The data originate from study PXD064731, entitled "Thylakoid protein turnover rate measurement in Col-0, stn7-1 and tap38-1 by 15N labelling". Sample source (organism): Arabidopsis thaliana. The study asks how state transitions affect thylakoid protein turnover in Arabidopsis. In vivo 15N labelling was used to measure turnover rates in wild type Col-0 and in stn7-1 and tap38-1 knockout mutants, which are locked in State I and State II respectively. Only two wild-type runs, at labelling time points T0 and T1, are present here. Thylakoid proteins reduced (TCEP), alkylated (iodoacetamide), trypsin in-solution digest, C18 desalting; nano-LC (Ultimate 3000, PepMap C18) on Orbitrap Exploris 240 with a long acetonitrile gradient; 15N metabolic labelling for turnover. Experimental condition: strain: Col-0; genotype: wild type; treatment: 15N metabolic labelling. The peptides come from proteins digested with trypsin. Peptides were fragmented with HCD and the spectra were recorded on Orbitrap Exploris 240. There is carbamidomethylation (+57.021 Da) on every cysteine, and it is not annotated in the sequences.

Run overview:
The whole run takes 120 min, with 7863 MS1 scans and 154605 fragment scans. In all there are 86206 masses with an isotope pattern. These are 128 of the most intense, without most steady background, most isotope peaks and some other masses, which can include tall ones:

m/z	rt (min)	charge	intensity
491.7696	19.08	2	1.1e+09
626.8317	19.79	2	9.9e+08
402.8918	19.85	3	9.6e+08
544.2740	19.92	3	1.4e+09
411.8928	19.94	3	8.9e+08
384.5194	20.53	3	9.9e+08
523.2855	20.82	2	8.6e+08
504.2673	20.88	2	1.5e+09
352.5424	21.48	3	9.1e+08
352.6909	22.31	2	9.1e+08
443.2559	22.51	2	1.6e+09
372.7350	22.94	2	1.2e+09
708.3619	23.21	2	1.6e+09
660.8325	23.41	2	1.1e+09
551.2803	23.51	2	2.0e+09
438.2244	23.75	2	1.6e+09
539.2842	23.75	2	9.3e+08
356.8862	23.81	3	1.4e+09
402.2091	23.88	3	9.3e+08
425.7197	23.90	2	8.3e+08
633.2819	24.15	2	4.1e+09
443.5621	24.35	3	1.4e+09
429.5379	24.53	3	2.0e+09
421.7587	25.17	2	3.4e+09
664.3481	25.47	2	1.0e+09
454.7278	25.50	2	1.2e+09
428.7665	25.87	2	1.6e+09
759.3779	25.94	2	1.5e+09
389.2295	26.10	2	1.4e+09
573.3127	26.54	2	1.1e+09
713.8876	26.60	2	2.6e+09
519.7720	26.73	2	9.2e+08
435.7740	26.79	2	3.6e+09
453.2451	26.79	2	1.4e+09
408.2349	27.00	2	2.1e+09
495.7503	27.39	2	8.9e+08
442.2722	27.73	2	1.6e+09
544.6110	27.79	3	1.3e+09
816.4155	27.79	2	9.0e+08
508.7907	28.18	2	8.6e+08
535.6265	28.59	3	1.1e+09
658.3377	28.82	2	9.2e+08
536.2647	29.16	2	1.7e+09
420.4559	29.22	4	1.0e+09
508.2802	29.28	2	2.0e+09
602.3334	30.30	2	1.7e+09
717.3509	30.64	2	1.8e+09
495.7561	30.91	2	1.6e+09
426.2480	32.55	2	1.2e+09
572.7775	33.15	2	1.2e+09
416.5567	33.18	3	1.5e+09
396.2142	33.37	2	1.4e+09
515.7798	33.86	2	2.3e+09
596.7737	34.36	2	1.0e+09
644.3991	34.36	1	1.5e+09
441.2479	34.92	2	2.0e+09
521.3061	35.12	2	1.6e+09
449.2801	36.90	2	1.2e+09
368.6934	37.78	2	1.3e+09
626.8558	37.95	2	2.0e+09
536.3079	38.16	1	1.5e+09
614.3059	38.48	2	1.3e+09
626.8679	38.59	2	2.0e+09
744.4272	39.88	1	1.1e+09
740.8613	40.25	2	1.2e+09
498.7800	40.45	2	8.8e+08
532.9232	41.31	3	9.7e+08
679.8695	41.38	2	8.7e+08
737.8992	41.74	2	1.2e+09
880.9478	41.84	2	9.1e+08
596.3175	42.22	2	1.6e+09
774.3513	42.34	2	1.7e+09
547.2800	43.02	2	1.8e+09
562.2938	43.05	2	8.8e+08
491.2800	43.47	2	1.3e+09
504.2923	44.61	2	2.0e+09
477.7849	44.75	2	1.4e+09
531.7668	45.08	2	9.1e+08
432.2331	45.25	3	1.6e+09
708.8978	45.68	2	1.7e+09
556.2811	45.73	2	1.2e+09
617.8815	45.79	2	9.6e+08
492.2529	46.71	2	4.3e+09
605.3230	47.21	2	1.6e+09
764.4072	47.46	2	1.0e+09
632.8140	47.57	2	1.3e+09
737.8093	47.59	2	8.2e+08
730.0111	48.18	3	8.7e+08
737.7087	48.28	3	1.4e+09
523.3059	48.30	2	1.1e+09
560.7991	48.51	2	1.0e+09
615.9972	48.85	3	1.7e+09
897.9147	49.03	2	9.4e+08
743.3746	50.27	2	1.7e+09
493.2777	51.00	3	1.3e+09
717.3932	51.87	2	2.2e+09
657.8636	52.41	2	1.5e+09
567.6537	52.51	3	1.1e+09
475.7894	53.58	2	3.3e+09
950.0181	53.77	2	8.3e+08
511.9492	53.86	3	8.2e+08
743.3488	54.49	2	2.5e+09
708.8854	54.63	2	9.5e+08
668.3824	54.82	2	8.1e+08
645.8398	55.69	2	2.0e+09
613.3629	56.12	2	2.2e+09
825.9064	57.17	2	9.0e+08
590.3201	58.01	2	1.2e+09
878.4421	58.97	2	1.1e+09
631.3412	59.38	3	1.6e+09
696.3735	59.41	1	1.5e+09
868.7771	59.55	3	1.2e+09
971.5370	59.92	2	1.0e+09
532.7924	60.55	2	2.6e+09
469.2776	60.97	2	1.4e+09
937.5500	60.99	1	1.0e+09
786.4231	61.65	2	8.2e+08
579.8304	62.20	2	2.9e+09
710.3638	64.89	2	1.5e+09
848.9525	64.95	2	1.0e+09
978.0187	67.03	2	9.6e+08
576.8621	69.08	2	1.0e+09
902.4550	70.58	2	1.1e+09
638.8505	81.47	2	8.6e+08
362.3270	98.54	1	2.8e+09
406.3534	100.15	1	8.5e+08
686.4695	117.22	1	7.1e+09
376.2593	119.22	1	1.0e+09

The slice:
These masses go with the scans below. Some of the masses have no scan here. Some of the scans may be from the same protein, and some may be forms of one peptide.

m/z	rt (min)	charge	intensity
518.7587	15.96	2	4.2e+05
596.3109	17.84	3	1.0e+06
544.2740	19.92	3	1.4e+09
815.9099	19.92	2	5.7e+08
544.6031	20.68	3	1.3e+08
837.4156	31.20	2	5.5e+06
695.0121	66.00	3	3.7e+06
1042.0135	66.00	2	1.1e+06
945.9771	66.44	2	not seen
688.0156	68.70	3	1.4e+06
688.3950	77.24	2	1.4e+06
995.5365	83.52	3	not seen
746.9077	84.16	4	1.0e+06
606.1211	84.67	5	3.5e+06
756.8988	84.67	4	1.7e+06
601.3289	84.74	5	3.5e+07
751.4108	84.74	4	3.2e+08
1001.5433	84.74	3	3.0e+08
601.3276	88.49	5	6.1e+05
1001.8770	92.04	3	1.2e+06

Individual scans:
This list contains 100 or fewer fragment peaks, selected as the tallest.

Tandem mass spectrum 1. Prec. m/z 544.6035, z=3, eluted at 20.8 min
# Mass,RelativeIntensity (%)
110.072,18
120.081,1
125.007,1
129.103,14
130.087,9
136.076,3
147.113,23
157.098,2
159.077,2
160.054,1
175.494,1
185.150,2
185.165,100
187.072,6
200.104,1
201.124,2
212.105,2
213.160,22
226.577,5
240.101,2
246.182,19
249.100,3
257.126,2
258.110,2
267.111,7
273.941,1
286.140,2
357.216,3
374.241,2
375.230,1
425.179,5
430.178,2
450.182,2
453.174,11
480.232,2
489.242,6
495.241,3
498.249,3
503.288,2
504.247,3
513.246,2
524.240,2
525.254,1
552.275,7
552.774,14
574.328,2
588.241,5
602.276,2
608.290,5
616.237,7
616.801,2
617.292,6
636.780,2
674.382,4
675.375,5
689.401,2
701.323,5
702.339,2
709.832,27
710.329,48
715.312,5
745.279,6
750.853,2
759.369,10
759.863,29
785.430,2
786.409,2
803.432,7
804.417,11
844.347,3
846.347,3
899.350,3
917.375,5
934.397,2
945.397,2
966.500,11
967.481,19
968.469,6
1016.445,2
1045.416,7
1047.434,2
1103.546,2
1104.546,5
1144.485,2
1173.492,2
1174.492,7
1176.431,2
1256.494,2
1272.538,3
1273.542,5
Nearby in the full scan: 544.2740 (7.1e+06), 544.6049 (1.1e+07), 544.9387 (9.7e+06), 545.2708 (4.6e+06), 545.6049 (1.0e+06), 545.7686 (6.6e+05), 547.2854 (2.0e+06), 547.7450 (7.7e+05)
Best hit: IVGEEHYETAQ[Deamidated]QVK
Match confidence: 50%
Other candidates: IVGEEHYETAQQ[Deamidated]VK, probability 45%
Protein: ATP synthase subunit beta, chloroplastic (atpB, P19366)
Peaks accounted for (top candidate):
110.07,Imm-H
129.10,y1-H2O+
130.09,y1-NH3+
136.08,Imm-Y
147.11,y1+
157.10,int(VG)
159.08,int(GE-CO)
185.17,a2+
187.07,int(GE)
213.16,b2+
246.18,y2+
249.10,int(EH-H2O)
258.11,int(Q[Deamidated]Q)
267.11,int(EH)
286.14,int(VGE)
357.22,y3-NH3+
374.24,y3+
430.18,int(EHY)
453.17,int(GEEH)
503.29,y4+
552.77,y9++
574.33,y5+
608.29,y10-H2O++
617.29,y10++
675.38,y6+
701.32,y12-H2O++
710.33,y12++
750.85,y13-H2O++
759.86,y13++
786.41,y7-H2O+
804.42,y7+
967.48,y8+
1104.55,y9+

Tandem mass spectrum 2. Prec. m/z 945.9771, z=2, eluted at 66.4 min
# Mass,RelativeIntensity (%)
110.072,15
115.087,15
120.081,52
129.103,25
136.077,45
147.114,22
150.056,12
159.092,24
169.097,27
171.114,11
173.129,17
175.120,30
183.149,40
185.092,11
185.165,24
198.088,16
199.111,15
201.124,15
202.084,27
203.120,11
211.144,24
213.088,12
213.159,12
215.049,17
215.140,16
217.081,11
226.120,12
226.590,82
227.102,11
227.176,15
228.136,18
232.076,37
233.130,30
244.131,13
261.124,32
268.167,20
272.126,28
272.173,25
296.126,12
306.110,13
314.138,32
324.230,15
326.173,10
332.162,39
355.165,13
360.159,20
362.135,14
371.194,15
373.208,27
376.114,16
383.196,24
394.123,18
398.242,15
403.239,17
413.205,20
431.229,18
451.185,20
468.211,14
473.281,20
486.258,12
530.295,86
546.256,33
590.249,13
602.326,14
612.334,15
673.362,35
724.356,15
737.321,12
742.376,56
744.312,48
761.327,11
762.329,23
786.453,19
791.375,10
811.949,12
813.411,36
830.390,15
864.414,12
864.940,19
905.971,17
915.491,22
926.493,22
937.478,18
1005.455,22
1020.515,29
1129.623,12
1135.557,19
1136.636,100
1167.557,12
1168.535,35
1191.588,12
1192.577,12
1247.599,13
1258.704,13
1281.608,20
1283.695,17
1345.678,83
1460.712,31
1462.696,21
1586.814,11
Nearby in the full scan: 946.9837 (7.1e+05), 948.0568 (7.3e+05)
Best hit: YPAVDPLDSTSTMLQPR
Match confidence: 99%
Protein: ATP synthase subunit beta, chloroplastic (atpB, P19366)
Peaks accounted for:
136.08,Imm-Y
175.12,y1+
233.13,a2+
261.12,b2+
272.17,y2+
332.16,b3+
403.24,a4+
431.23,b4+
546.26,b5+
1020.52,y9+
1135.56,y10+
1247.60,b12+
1345.68,y12+
1460.71,y13+

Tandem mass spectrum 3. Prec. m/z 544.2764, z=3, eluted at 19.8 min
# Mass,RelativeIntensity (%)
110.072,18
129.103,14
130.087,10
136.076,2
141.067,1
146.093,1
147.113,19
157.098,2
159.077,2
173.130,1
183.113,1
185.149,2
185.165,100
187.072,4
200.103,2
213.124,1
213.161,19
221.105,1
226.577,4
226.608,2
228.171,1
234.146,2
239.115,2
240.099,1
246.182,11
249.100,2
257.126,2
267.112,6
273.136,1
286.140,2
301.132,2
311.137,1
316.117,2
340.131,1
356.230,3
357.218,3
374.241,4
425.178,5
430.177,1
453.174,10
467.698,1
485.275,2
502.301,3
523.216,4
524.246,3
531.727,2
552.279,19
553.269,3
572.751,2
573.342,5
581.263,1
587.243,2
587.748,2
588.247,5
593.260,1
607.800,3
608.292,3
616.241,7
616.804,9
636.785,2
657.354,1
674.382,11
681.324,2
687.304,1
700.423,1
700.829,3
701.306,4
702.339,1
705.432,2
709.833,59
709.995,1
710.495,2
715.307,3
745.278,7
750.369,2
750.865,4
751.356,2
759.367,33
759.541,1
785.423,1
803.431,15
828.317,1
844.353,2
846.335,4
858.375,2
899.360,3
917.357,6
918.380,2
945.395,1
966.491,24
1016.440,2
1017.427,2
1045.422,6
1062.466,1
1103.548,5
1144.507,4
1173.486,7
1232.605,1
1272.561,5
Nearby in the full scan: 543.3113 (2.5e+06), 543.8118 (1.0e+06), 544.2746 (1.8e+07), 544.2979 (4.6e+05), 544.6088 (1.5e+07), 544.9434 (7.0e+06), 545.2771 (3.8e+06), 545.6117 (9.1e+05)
Best hit: IVGEEHYETAQQVK
Match confidence: 99%
Protein: ATP synthase subunit beta, chloroplastic (atpB, P19366)
Peaks accounted for:
110.07,Imm-H
129.10,y1-H2O+
130.09,y1-NH3+
136.08,Imm-Y
147.11,y1+
157.10,int(VG)
159.08,int(GE-CO)
185.17,a2+
187.07,int(GE)
200.10,int(AQ)
213.16,b2+
228.17,y2-H2O+
239.12,int(EH-CO)
246.18,y2+
249.10,int(EH-H2O)
257.13,int(QQ)
267.11,int(EH)
273.14,int(HY-CO)
286.14,int(VGE)
301.13,int(HY)
316.12,int(GEE)
356.23,y3-H2O+
357.22,y3-NH3+
374.24,y3+
430.18,int(EHY)
453.17,int(GEEH)
485.28,y4-NH3+
502.30,y4+
552.28,y9++
573.34,y5+
607.80,y10-H2O++
608.29,y10-NH3++
616.80,y10++
657.35,y6-NH3+
674.38,y6+
681.32,y11++
700.83,y12-H2O++
709.83,y12++
750.37,y13-H2O++
759.37,y13++
785.42,y7-H2O+
803.43,y7+
966.49,y8+
1103.55,y9+
1232.61,y10+

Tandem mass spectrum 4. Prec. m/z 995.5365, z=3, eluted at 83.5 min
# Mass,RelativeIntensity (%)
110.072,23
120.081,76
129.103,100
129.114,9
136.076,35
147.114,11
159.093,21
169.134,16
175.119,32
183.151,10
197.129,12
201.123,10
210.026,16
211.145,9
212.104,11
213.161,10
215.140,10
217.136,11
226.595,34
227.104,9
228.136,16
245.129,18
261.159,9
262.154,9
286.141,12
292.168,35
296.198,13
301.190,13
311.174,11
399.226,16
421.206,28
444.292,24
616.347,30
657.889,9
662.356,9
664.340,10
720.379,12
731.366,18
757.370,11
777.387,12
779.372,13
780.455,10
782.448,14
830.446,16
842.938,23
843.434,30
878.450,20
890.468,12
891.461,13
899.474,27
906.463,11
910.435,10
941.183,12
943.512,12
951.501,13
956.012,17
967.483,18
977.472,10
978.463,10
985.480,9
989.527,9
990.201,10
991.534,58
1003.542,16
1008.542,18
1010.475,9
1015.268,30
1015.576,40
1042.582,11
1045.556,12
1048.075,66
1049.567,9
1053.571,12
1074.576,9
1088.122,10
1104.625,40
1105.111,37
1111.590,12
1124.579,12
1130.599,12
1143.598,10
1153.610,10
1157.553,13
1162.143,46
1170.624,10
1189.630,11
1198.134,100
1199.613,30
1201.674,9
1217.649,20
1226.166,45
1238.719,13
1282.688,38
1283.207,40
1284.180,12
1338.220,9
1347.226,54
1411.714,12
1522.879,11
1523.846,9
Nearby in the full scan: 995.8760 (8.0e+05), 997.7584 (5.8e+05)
Best hit: unknown

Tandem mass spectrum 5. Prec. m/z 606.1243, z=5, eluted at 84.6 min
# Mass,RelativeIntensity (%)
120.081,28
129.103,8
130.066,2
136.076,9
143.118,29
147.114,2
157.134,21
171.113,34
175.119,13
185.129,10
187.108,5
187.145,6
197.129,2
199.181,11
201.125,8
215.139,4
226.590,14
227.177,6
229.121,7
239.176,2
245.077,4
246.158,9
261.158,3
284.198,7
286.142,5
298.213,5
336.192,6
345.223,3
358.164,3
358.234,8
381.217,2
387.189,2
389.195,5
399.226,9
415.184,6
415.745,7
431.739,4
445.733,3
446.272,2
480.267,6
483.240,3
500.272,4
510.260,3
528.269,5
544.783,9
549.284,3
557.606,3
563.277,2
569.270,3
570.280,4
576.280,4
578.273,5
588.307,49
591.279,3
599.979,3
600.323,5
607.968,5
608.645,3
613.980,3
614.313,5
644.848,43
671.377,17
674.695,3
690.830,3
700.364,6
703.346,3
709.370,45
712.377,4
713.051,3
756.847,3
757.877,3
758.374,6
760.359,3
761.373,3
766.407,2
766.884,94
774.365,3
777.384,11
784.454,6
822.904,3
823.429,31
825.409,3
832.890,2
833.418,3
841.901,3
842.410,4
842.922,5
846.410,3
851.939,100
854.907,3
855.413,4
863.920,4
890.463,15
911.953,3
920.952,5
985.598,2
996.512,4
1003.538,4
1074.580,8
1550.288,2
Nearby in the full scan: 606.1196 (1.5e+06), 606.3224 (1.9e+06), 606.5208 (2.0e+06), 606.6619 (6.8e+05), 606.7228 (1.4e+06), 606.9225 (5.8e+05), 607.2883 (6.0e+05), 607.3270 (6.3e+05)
Best hit: unknown

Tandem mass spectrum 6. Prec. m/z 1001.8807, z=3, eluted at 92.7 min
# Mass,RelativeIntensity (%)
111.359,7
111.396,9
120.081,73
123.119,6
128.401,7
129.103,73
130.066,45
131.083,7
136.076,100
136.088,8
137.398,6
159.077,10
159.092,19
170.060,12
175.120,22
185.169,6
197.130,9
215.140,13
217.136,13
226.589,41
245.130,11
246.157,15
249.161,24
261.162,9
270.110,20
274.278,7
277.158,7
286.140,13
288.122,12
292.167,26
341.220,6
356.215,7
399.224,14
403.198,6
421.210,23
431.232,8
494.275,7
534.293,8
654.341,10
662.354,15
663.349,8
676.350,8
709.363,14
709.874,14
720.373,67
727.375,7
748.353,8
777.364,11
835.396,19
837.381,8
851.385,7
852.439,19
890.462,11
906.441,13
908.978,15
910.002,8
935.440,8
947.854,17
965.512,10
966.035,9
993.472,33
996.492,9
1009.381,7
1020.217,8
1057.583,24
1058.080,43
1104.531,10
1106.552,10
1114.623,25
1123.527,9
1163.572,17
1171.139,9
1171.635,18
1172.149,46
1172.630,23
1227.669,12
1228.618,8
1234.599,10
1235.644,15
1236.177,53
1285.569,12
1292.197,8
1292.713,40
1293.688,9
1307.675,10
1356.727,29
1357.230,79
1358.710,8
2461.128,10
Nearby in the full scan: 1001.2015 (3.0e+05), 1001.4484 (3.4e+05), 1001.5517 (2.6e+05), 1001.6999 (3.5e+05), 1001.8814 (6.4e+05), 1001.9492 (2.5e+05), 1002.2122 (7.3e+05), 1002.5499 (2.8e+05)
Best hit: unknown

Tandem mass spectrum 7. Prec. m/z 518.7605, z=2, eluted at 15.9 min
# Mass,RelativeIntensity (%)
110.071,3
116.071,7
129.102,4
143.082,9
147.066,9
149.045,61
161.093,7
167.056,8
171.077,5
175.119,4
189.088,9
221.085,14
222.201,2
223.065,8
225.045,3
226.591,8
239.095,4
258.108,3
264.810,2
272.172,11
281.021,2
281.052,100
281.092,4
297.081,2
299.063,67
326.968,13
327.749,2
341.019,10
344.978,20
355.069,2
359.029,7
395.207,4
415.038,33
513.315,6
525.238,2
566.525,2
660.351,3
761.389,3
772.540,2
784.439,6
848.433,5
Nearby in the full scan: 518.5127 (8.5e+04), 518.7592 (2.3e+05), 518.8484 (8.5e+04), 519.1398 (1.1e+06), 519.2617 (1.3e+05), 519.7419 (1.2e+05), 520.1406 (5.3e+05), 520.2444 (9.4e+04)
Best hit: STSTM[Oxidation]LQPR
Match confidence: 90%
Protein: ATP synthase subunit beta, chloroplastic (atpB, P19366)
Peaks accounted for:
161.09,a2+
171.08,b2-H2O+
175.12,y1+
189.09,b2+
258.11,b3-H2O+
272.17,y2+
513.32,y4+
660.35,y5+
761.39,y6+
848.43,y7+

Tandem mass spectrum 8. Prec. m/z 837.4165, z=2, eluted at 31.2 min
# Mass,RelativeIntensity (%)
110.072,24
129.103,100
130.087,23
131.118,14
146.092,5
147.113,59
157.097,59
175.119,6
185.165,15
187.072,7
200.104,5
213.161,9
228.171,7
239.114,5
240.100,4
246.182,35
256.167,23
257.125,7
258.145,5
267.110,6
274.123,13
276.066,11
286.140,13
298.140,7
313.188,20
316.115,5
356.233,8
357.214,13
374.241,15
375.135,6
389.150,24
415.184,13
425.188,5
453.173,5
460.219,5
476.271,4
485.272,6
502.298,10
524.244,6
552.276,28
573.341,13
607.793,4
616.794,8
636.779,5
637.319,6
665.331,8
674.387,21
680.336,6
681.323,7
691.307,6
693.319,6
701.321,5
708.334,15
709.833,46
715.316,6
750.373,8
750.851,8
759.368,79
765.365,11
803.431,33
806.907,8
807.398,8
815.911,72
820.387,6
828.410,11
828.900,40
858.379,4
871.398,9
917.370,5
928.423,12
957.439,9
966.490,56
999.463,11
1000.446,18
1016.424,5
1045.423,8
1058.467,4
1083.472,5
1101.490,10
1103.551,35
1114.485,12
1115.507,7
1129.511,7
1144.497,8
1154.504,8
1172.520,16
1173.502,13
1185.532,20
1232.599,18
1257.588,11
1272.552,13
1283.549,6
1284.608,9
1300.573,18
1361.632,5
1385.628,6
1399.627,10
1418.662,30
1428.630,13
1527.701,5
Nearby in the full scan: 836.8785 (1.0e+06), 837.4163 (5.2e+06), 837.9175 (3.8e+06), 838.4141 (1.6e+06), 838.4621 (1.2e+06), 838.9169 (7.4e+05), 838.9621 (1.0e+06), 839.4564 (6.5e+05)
Relative to scan 3, the neutral mass is about 43.01 Da heavier. Shared peaks include that scan's y8+, y9+, y9++, y10+, y10++, y11++, y12++ and y13++. Moved by the same mass: scan 3's b2+ to 256.17.
Best hit: [Carbamyl]-IVGEEHYETAQQVK
Match confidence: 70%
Other candidates: something else, probability 30%
Protein: ATP synthase subunit beta, chloroplastic (atpB, P19366), if the peptide is right
Peaks accounted for:
110.07,Imm-H
129.10,a1+
130.09,y1-NH3+
147.11,y1+
157.10,b1+
187.07,int(GE)
200.10,int(AQ)
228.17,a2+
239.11,int(EH-CO)
246.18,y2+
256.17,b2+
257.13,int(QQ)
267.11,int(EH)
286.14,int(VGE)
313.19,b3+
316.12,int(GEE)
356.23,y3-H2O+
357.21,y3-NH3+
374.24,y3+
415.18,int(VGEE)
453.17,int(GEEH)
485.27,y4-NH3+
502.30,y4+
552.28,y9++
573.34,y5+
607.79,y10-H2O++
616.79,y10++
674.39,y6+
680.34,a6+
681.32,y11++
701.32,y12-NH3++
708.33,b6+
709.83,y12++
750.37,y13-H2O++
750.85,y13-NH3++
759.37,y13++
803.43,y7+
828.41,precursor-H2O++
828.90,precursor-NH3++
871.40,b7+
966.49,y8+
1000.45,b8+
1083.47,b9-H2O+
1101.49,b9+
1103.55,y9+
1154.50,b10-H2O+
1172.52,b10+
1232.60,y10+
1283.55,b11-NH3+
1300.57,b11+
1361.63,y11+
1418.66,y12+
1428.63,b12+
1527.70,b13+

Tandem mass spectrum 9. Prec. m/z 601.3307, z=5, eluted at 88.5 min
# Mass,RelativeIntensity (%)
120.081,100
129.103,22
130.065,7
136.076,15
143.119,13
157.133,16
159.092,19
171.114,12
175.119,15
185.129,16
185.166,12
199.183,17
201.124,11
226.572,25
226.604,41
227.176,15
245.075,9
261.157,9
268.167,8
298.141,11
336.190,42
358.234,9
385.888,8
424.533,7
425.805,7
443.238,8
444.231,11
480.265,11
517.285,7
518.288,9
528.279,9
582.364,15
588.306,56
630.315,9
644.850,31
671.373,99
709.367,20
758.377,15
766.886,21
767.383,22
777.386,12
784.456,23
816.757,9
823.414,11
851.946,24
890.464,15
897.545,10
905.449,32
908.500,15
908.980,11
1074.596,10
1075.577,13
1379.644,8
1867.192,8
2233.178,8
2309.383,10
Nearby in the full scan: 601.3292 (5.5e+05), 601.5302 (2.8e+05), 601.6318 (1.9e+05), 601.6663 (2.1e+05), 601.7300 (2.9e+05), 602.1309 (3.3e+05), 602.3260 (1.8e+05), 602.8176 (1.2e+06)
Best hit: YKELQDIIAILGLDELSEEDRLTVAR
Match confidence: 90%
Protein: ATP synthase subunit beta, chloroplastic (atpB, P19366)
Peaks accounted for:
136.08,Imm-Y
175.12,y1+
358.23,y6++
480.27,y8++
517.29,y23^5
588.31,y10++
644.85,y11++
709.37,y12++
758.38,y13-NH3++
766.89,y13++
767.38,y13++ M+1
777.39,b6+
784.46,b14-H2O++
823.41,y14++
851.95,y15++
890.46,b7+
1074.60,b9+

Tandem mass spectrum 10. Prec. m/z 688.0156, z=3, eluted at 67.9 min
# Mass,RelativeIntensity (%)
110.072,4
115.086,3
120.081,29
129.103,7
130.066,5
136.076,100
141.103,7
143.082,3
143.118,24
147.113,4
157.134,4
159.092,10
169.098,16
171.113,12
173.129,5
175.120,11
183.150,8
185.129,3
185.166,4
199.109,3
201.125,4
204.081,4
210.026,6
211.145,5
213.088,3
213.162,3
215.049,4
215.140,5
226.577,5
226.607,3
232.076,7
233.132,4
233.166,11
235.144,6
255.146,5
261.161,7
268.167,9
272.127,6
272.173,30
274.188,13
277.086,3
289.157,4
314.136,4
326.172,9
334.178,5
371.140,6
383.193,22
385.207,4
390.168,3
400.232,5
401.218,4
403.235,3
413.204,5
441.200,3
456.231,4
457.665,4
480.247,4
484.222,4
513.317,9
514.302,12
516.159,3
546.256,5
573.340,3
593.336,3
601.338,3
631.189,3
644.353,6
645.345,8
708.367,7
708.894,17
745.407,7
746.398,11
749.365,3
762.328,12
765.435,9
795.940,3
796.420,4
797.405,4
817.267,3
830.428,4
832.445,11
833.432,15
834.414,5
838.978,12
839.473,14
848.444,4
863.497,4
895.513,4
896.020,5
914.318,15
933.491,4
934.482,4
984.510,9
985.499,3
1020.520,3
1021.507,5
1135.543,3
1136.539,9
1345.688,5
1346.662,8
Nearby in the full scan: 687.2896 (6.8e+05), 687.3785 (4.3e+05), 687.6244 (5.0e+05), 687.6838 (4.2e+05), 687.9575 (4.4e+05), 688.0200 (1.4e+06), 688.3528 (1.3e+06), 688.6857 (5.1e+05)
Best hit: GIYPAVDPLDSTSTMLQ[Deamidated]PR
Match confidence: 70%
Other candidates: GIYPAVDPLDSTSTMLQPR as its M+1 isotope, probability 25%
Protein: ATP synthase subunit beta, chloroplastic (atpB, P19366)
Peaks accounted for (top candidate):
136.08,Imm-Y
143.12,a2+
171.11,b2+
175.12,y1+
255.15,y2-NH3+
268.17,int(PAV)
272.17,y2+
326.17,int(DPL)
334.18,b3+
383.19,int(PAVD)
401.22,y3+
413.20,int(PLDS)
441.20,int(DPLD)
480.25,int(PAVDP)
514.30,y4+
573.34,a6+
593.34,int(PAVDPL)
601.34,b6+
645.35,y5+
746.40,y6+
833.43,y7+
934.48,y8+
1021.51,y9+
1136.54,y10+
1346.66,y12+

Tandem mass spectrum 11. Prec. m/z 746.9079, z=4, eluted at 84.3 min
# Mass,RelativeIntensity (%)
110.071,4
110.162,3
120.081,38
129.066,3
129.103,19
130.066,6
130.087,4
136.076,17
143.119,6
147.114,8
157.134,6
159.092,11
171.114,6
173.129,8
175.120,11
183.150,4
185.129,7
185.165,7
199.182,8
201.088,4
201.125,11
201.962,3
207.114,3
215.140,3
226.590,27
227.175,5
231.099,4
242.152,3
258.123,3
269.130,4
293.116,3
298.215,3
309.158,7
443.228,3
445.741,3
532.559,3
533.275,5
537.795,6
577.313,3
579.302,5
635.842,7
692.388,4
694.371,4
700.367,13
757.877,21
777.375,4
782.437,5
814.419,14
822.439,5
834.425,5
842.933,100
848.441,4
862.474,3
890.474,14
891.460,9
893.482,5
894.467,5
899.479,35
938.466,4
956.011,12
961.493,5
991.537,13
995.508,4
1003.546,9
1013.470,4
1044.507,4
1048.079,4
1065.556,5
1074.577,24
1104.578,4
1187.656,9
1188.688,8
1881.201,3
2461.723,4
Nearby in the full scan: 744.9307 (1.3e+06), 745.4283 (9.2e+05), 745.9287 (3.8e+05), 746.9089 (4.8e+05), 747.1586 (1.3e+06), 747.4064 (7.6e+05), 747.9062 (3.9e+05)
Best hit: YKELQDIIAILGLDELSEED[Dehydrated]RLTVAR
Match confidence: 20%
Other candidates: YKELQDIIAILGLDELS[Dehydrated]EEDRLTVAR, probability 5%; something else, probability 75%
Protein: ATP synthase subunit beta, chloroplastic (atpB, P19366), if the peptide is right
Peaks accounted for (top candidate):
136.08,Imm-Y
143.12,int(LG-CO)
157.13,int(IA-CO)
171.11,int(LG)
173.13,int(LS-CO)
175.12,y1+
185.13,int(IA)
199.18,int(II-CO)
201.13,int(LS)
215.14,int(LT)
227.18,int(II)
242.15,int(LQ)
298.22,int(IIA)
445.74,b7++
537.80,b9++
579.30,y10++
635.84,y11++
700.37,y12++
757.88,y13++
777.38,b6+
814.42,y14++
834.43,y15-NH3++
842.93,y15++
862.47,a7+
890.47,b7+
899.48,y16++
956.01,y17++
991.54,y18++
1003.55,b8+
1048.08,y19++
1074.58,b9+
1187.66,b10+

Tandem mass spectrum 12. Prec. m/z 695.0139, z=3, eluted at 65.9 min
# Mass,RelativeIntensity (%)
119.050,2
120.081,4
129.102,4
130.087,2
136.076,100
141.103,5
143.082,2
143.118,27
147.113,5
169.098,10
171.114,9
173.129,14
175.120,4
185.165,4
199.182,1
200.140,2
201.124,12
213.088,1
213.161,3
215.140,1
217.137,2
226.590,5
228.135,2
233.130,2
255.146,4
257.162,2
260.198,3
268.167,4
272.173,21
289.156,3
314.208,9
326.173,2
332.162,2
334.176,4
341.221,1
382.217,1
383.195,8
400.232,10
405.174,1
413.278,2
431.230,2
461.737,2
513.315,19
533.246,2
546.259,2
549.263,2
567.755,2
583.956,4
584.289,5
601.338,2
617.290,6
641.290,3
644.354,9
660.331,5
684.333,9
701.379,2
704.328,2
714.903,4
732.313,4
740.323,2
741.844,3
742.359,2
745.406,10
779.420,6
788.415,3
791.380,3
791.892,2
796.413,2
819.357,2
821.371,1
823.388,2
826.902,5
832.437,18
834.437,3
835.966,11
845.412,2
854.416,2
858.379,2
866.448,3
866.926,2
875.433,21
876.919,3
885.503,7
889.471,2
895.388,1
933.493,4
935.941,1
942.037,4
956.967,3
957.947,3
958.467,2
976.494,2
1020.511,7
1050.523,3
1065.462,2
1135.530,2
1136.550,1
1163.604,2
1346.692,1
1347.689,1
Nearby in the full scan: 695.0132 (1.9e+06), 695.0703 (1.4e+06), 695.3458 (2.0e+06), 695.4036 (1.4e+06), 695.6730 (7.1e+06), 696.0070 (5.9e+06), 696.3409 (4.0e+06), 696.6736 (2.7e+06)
Against scan 2, this peptide measures about 192.08 Da heavier. Shared peaks include that scan's y1+, y2+ and y9+.
Best hit: GIYPAVDPLDSTSTMLQPR, carrying a sodium ion in place of a proton (+21.982 Da) at an undetermined site
Match confidence: 90%
Protein: ATP synthase subunit beta, chloroplastic (atpB, P19366)
Peaks accounted for:
136.08,Imm-Y
141.10,int(PA-CO)
143.12,a2+
169.10,int(PA)
171.11,b2+
175.12,y1+
255.15,y2-NH3+
257.16,y4++
268.17,int(PAV)
272.17,y2+
326.17,int(PLD)
332.16,int(YPA)
334.18,b3+
400.23,y3+
405.17,int(PAVD[Cation:Na])
431.23,b4+
513.32,y4+
583.96,y16+++
584.29,y16+++ M+1
601.34,b6+
644.35,y5+
741.84,y13++
745.41,y6+
791.38,y14++
826.90,y15++
832.44,y7+
866.93,y16-NH3++
875.43,y16++
933.49,y8+
956.97,y17++
1020.51,y9+
1135.53,y10+

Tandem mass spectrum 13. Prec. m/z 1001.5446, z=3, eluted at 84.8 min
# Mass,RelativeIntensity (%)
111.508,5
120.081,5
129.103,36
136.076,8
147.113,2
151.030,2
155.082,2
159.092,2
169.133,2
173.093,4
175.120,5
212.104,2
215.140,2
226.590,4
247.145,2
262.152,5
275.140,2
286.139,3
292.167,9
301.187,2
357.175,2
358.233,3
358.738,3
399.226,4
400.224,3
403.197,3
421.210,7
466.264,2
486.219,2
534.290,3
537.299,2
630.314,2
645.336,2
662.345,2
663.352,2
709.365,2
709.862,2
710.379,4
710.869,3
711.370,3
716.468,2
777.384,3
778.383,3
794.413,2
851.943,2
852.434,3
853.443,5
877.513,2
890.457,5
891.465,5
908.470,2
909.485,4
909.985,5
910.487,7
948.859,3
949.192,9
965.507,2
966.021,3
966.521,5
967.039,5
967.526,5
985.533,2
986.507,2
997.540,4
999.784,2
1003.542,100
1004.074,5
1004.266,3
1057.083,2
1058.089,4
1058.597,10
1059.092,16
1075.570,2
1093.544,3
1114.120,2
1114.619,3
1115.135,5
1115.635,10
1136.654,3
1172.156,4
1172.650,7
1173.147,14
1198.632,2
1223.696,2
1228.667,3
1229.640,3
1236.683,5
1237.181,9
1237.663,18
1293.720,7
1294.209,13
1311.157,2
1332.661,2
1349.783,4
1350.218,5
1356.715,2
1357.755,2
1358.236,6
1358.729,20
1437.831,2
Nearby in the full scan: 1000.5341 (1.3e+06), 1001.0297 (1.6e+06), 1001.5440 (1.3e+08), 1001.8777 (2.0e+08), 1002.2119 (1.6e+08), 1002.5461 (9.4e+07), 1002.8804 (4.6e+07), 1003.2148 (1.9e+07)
The same neutral mass as scan 9, at another charge, but 4 min earlier. The peaks in common include that scan's b6+, b7+, y1+, y6++, y12++ and y15++.
Best hit: YKELQDIIAILGLDELSEEDRLTVAR
Match confidence: 99%
Protein: ATP synthase subunit beta, chloroplastic (atpB, P19366)
Peaks accounted for:
136.08,Imm-Y
175.12,y1+
275.14,b2-NH3+
286.14,int(GLD)
292.17,b2+
357.18,int(LQD)
358.23,y6++
399.23,int(LGLD)
403.20,b3-H2O+
421.21,b3+
486.22,int(ELQD)
534.29,b4+
645.34,b5-NH3+
662.35,b5+
709.37,y12++
709.86,y12++ M+1
777.38,b6+
851.94,y15++
890.46,b7+
891.47,b7+ M+1
908.47,y16++
985.53,b8-H2O+
986.51,b8-NH3+
1003.54,b8+
1057.08,y19++
1357.76,b12+

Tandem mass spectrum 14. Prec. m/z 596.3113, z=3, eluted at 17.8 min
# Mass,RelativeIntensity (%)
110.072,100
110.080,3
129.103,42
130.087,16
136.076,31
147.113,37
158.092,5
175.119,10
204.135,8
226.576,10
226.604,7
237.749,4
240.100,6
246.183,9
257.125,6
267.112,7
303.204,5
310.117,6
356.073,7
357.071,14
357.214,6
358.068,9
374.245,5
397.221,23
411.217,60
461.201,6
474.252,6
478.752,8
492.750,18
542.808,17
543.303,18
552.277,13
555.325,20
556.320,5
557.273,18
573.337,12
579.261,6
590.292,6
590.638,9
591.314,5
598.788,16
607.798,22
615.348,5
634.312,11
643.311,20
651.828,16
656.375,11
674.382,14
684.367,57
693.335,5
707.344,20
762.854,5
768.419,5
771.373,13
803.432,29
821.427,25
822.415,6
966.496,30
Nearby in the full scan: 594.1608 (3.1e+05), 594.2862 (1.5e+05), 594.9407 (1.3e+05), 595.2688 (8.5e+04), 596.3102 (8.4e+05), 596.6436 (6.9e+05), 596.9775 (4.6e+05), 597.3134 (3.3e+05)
Compared with scan 3, this peptide measures about 156.10 Da heavier. Recurring here: scan 3's y1+, y2+, y3+, y5+, y6+, y7+, y8+ and y9++.
Best hit: RIVGEEHYETAQQVK
Match confidence: 99%
Protein: ATP synthase subunit beta, chloroplastic (atpB, P19366)
Peaks accounted for:
110.07,Imm-H
129.10,y1-H2O+
130.09,y1-NH3+
136.08,Imm-Y
147.11,y1+
246.18,y2+
257.13,int(QQ)
267.11,int(EH)
357.21,y3-NH3+
374.25,y3+
411.22,b7++
492.75,b8++
552.28,y9++
555.33,b5+
557.27,b9++
573.34,y5+
590.64,precursor-NH3+++
598.79,b10-H2O++
607.80,b10++
634.31,b11-H2O++
643.31,b11++
656.38,y6-H2O+
674.38,y6+
684.37,b6+
707.34,b12++
762.85,b13-NH3++
771.37,b13++
803.43,y7+
821.43,b7+
966.50,y8+

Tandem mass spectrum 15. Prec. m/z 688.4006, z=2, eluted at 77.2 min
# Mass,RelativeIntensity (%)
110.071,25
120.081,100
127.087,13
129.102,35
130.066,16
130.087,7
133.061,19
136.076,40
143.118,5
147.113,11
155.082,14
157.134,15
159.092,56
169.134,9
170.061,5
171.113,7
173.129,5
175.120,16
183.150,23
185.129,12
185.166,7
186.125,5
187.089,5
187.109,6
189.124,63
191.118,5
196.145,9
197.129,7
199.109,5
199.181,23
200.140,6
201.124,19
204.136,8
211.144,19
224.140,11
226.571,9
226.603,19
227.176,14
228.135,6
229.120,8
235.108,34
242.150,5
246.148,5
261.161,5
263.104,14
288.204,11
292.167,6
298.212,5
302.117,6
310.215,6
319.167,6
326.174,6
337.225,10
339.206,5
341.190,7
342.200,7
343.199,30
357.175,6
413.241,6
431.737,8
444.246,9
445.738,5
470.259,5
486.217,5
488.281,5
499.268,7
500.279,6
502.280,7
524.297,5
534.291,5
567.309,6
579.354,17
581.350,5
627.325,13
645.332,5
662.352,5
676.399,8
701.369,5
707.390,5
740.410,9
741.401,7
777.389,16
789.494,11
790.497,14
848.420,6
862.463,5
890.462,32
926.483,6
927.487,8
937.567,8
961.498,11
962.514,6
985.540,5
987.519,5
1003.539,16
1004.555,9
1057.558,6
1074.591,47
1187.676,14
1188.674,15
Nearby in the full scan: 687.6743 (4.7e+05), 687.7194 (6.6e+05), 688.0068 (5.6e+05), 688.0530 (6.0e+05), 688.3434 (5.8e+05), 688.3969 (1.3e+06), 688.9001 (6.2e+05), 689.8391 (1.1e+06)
Compared with scan 13, the neutral mass is about 1626.83 Da lighter. Recurring here: that scan's b2+, b4+, b5+, b6+, b7+ and b8+.
Best hit: YKELQDIIAILG
Match confidence: 99%
Protein: ATP synthase subunit beta, chloroplastic (atpB, P19366)
Peaks accounted for:
136.08,Imm-Y
171.11,y2-H2O+
189.12,y2+
292.17,b2+
298.21,int(IIA)
413.24,int(DIIA)
445.74,b7++
502.28,b8++
534.29,b4+
645.33,b5-NH3+
662.35,b5+
777.39,b6+
890.46,b7+
937.57,y9-H2O+
985.54,b8-H2O+
1003.54,b8+
1057.56,b9-NH3+
1074.59,b9+
1187.68,b10+
1188.67,b10+ M+1

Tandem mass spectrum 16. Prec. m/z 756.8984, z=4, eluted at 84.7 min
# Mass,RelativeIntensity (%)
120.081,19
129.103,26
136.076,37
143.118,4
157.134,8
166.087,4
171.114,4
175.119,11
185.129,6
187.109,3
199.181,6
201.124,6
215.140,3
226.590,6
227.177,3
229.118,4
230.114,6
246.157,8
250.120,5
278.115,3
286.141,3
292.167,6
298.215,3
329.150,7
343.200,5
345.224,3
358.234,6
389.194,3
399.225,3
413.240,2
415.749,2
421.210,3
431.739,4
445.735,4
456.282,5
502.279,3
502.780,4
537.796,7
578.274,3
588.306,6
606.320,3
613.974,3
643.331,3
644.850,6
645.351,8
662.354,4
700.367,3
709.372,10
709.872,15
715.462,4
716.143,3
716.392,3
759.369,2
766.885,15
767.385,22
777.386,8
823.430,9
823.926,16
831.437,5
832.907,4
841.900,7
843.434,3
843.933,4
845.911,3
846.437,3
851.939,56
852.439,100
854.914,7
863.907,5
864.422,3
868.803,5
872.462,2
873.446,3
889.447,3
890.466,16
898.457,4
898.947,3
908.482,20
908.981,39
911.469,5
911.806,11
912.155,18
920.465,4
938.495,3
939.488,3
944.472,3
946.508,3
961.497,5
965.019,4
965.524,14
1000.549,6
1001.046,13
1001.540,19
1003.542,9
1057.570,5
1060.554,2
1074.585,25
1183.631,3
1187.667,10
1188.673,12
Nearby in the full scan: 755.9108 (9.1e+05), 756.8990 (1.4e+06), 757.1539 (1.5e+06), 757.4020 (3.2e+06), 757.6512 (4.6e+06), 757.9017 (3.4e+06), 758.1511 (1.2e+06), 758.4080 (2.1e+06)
Best hit: no reliable match

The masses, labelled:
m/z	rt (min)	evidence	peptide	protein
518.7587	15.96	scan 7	STSTM[Oxidation]LQPR	atpB
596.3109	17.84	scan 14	RIVGEEHYETAQQVK	atpB
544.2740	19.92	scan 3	IVGEEHYETAQQVK	atpB
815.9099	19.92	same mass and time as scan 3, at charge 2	IVGEEHYETAQQVK	atpB
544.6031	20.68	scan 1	IVGEEHYETAQ[Deamidated]QVK (site uncertain)	atpB
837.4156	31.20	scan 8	[Carbamyl]-IVGEEHYETAQQVK (uncertain)	atpB, if the peptide is right
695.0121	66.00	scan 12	GIYPAVDPLDSTSTMLQPR + a sodium ion in place of a proton (+21.982 Da) (site open)	atpB
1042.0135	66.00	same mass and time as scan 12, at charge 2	GIYPAVDPLDSTSTMLQPR, carrying a sodium ion in place of a proton (+21.982 Da) at an undetermined site	atpB
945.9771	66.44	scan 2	YPAVDPLDSTSTMLQPR	atpB
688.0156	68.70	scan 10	GIYPAVDPLDSTSTMLQ[Deamidated]PR (uncertain)	atpB
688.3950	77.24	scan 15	YKELQDIIAILG	atpB
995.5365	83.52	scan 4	unlabelled	-
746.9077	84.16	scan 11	YKELQDIIAILGLDELSEED[Dehydrated]RLTVAR (only a guess)	atpB, if the peptide is right
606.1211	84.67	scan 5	unlabelled	-
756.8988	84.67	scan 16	unlabelled	-
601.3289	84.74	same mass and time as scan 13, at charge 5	YKELQDIIAILGLDELSEEDRLTVAR	atpB
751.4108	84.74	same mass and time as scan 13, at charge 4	YKELQDIIAILGLDELSEEDRLTVAR	atpB
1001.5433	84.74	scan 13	YKELQDIIAILGLDELSEEDRLTVAR	atpB
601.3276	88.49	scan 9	YKELQDIIAILGLDELSEEDRLTVAR	atpB
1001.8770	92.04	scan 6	unlabelled	-

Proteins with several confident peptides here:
- Scans 1, 2, 3, 7, 9, 10, 12, 13, 14 and 15: 7 peptides of ATP synthase subunit beta, chloroplastic (atpB, P19366). These scans cover residues 360-392 and 398-423 of its 498 residues. Scans 8 and 11 may belong here too.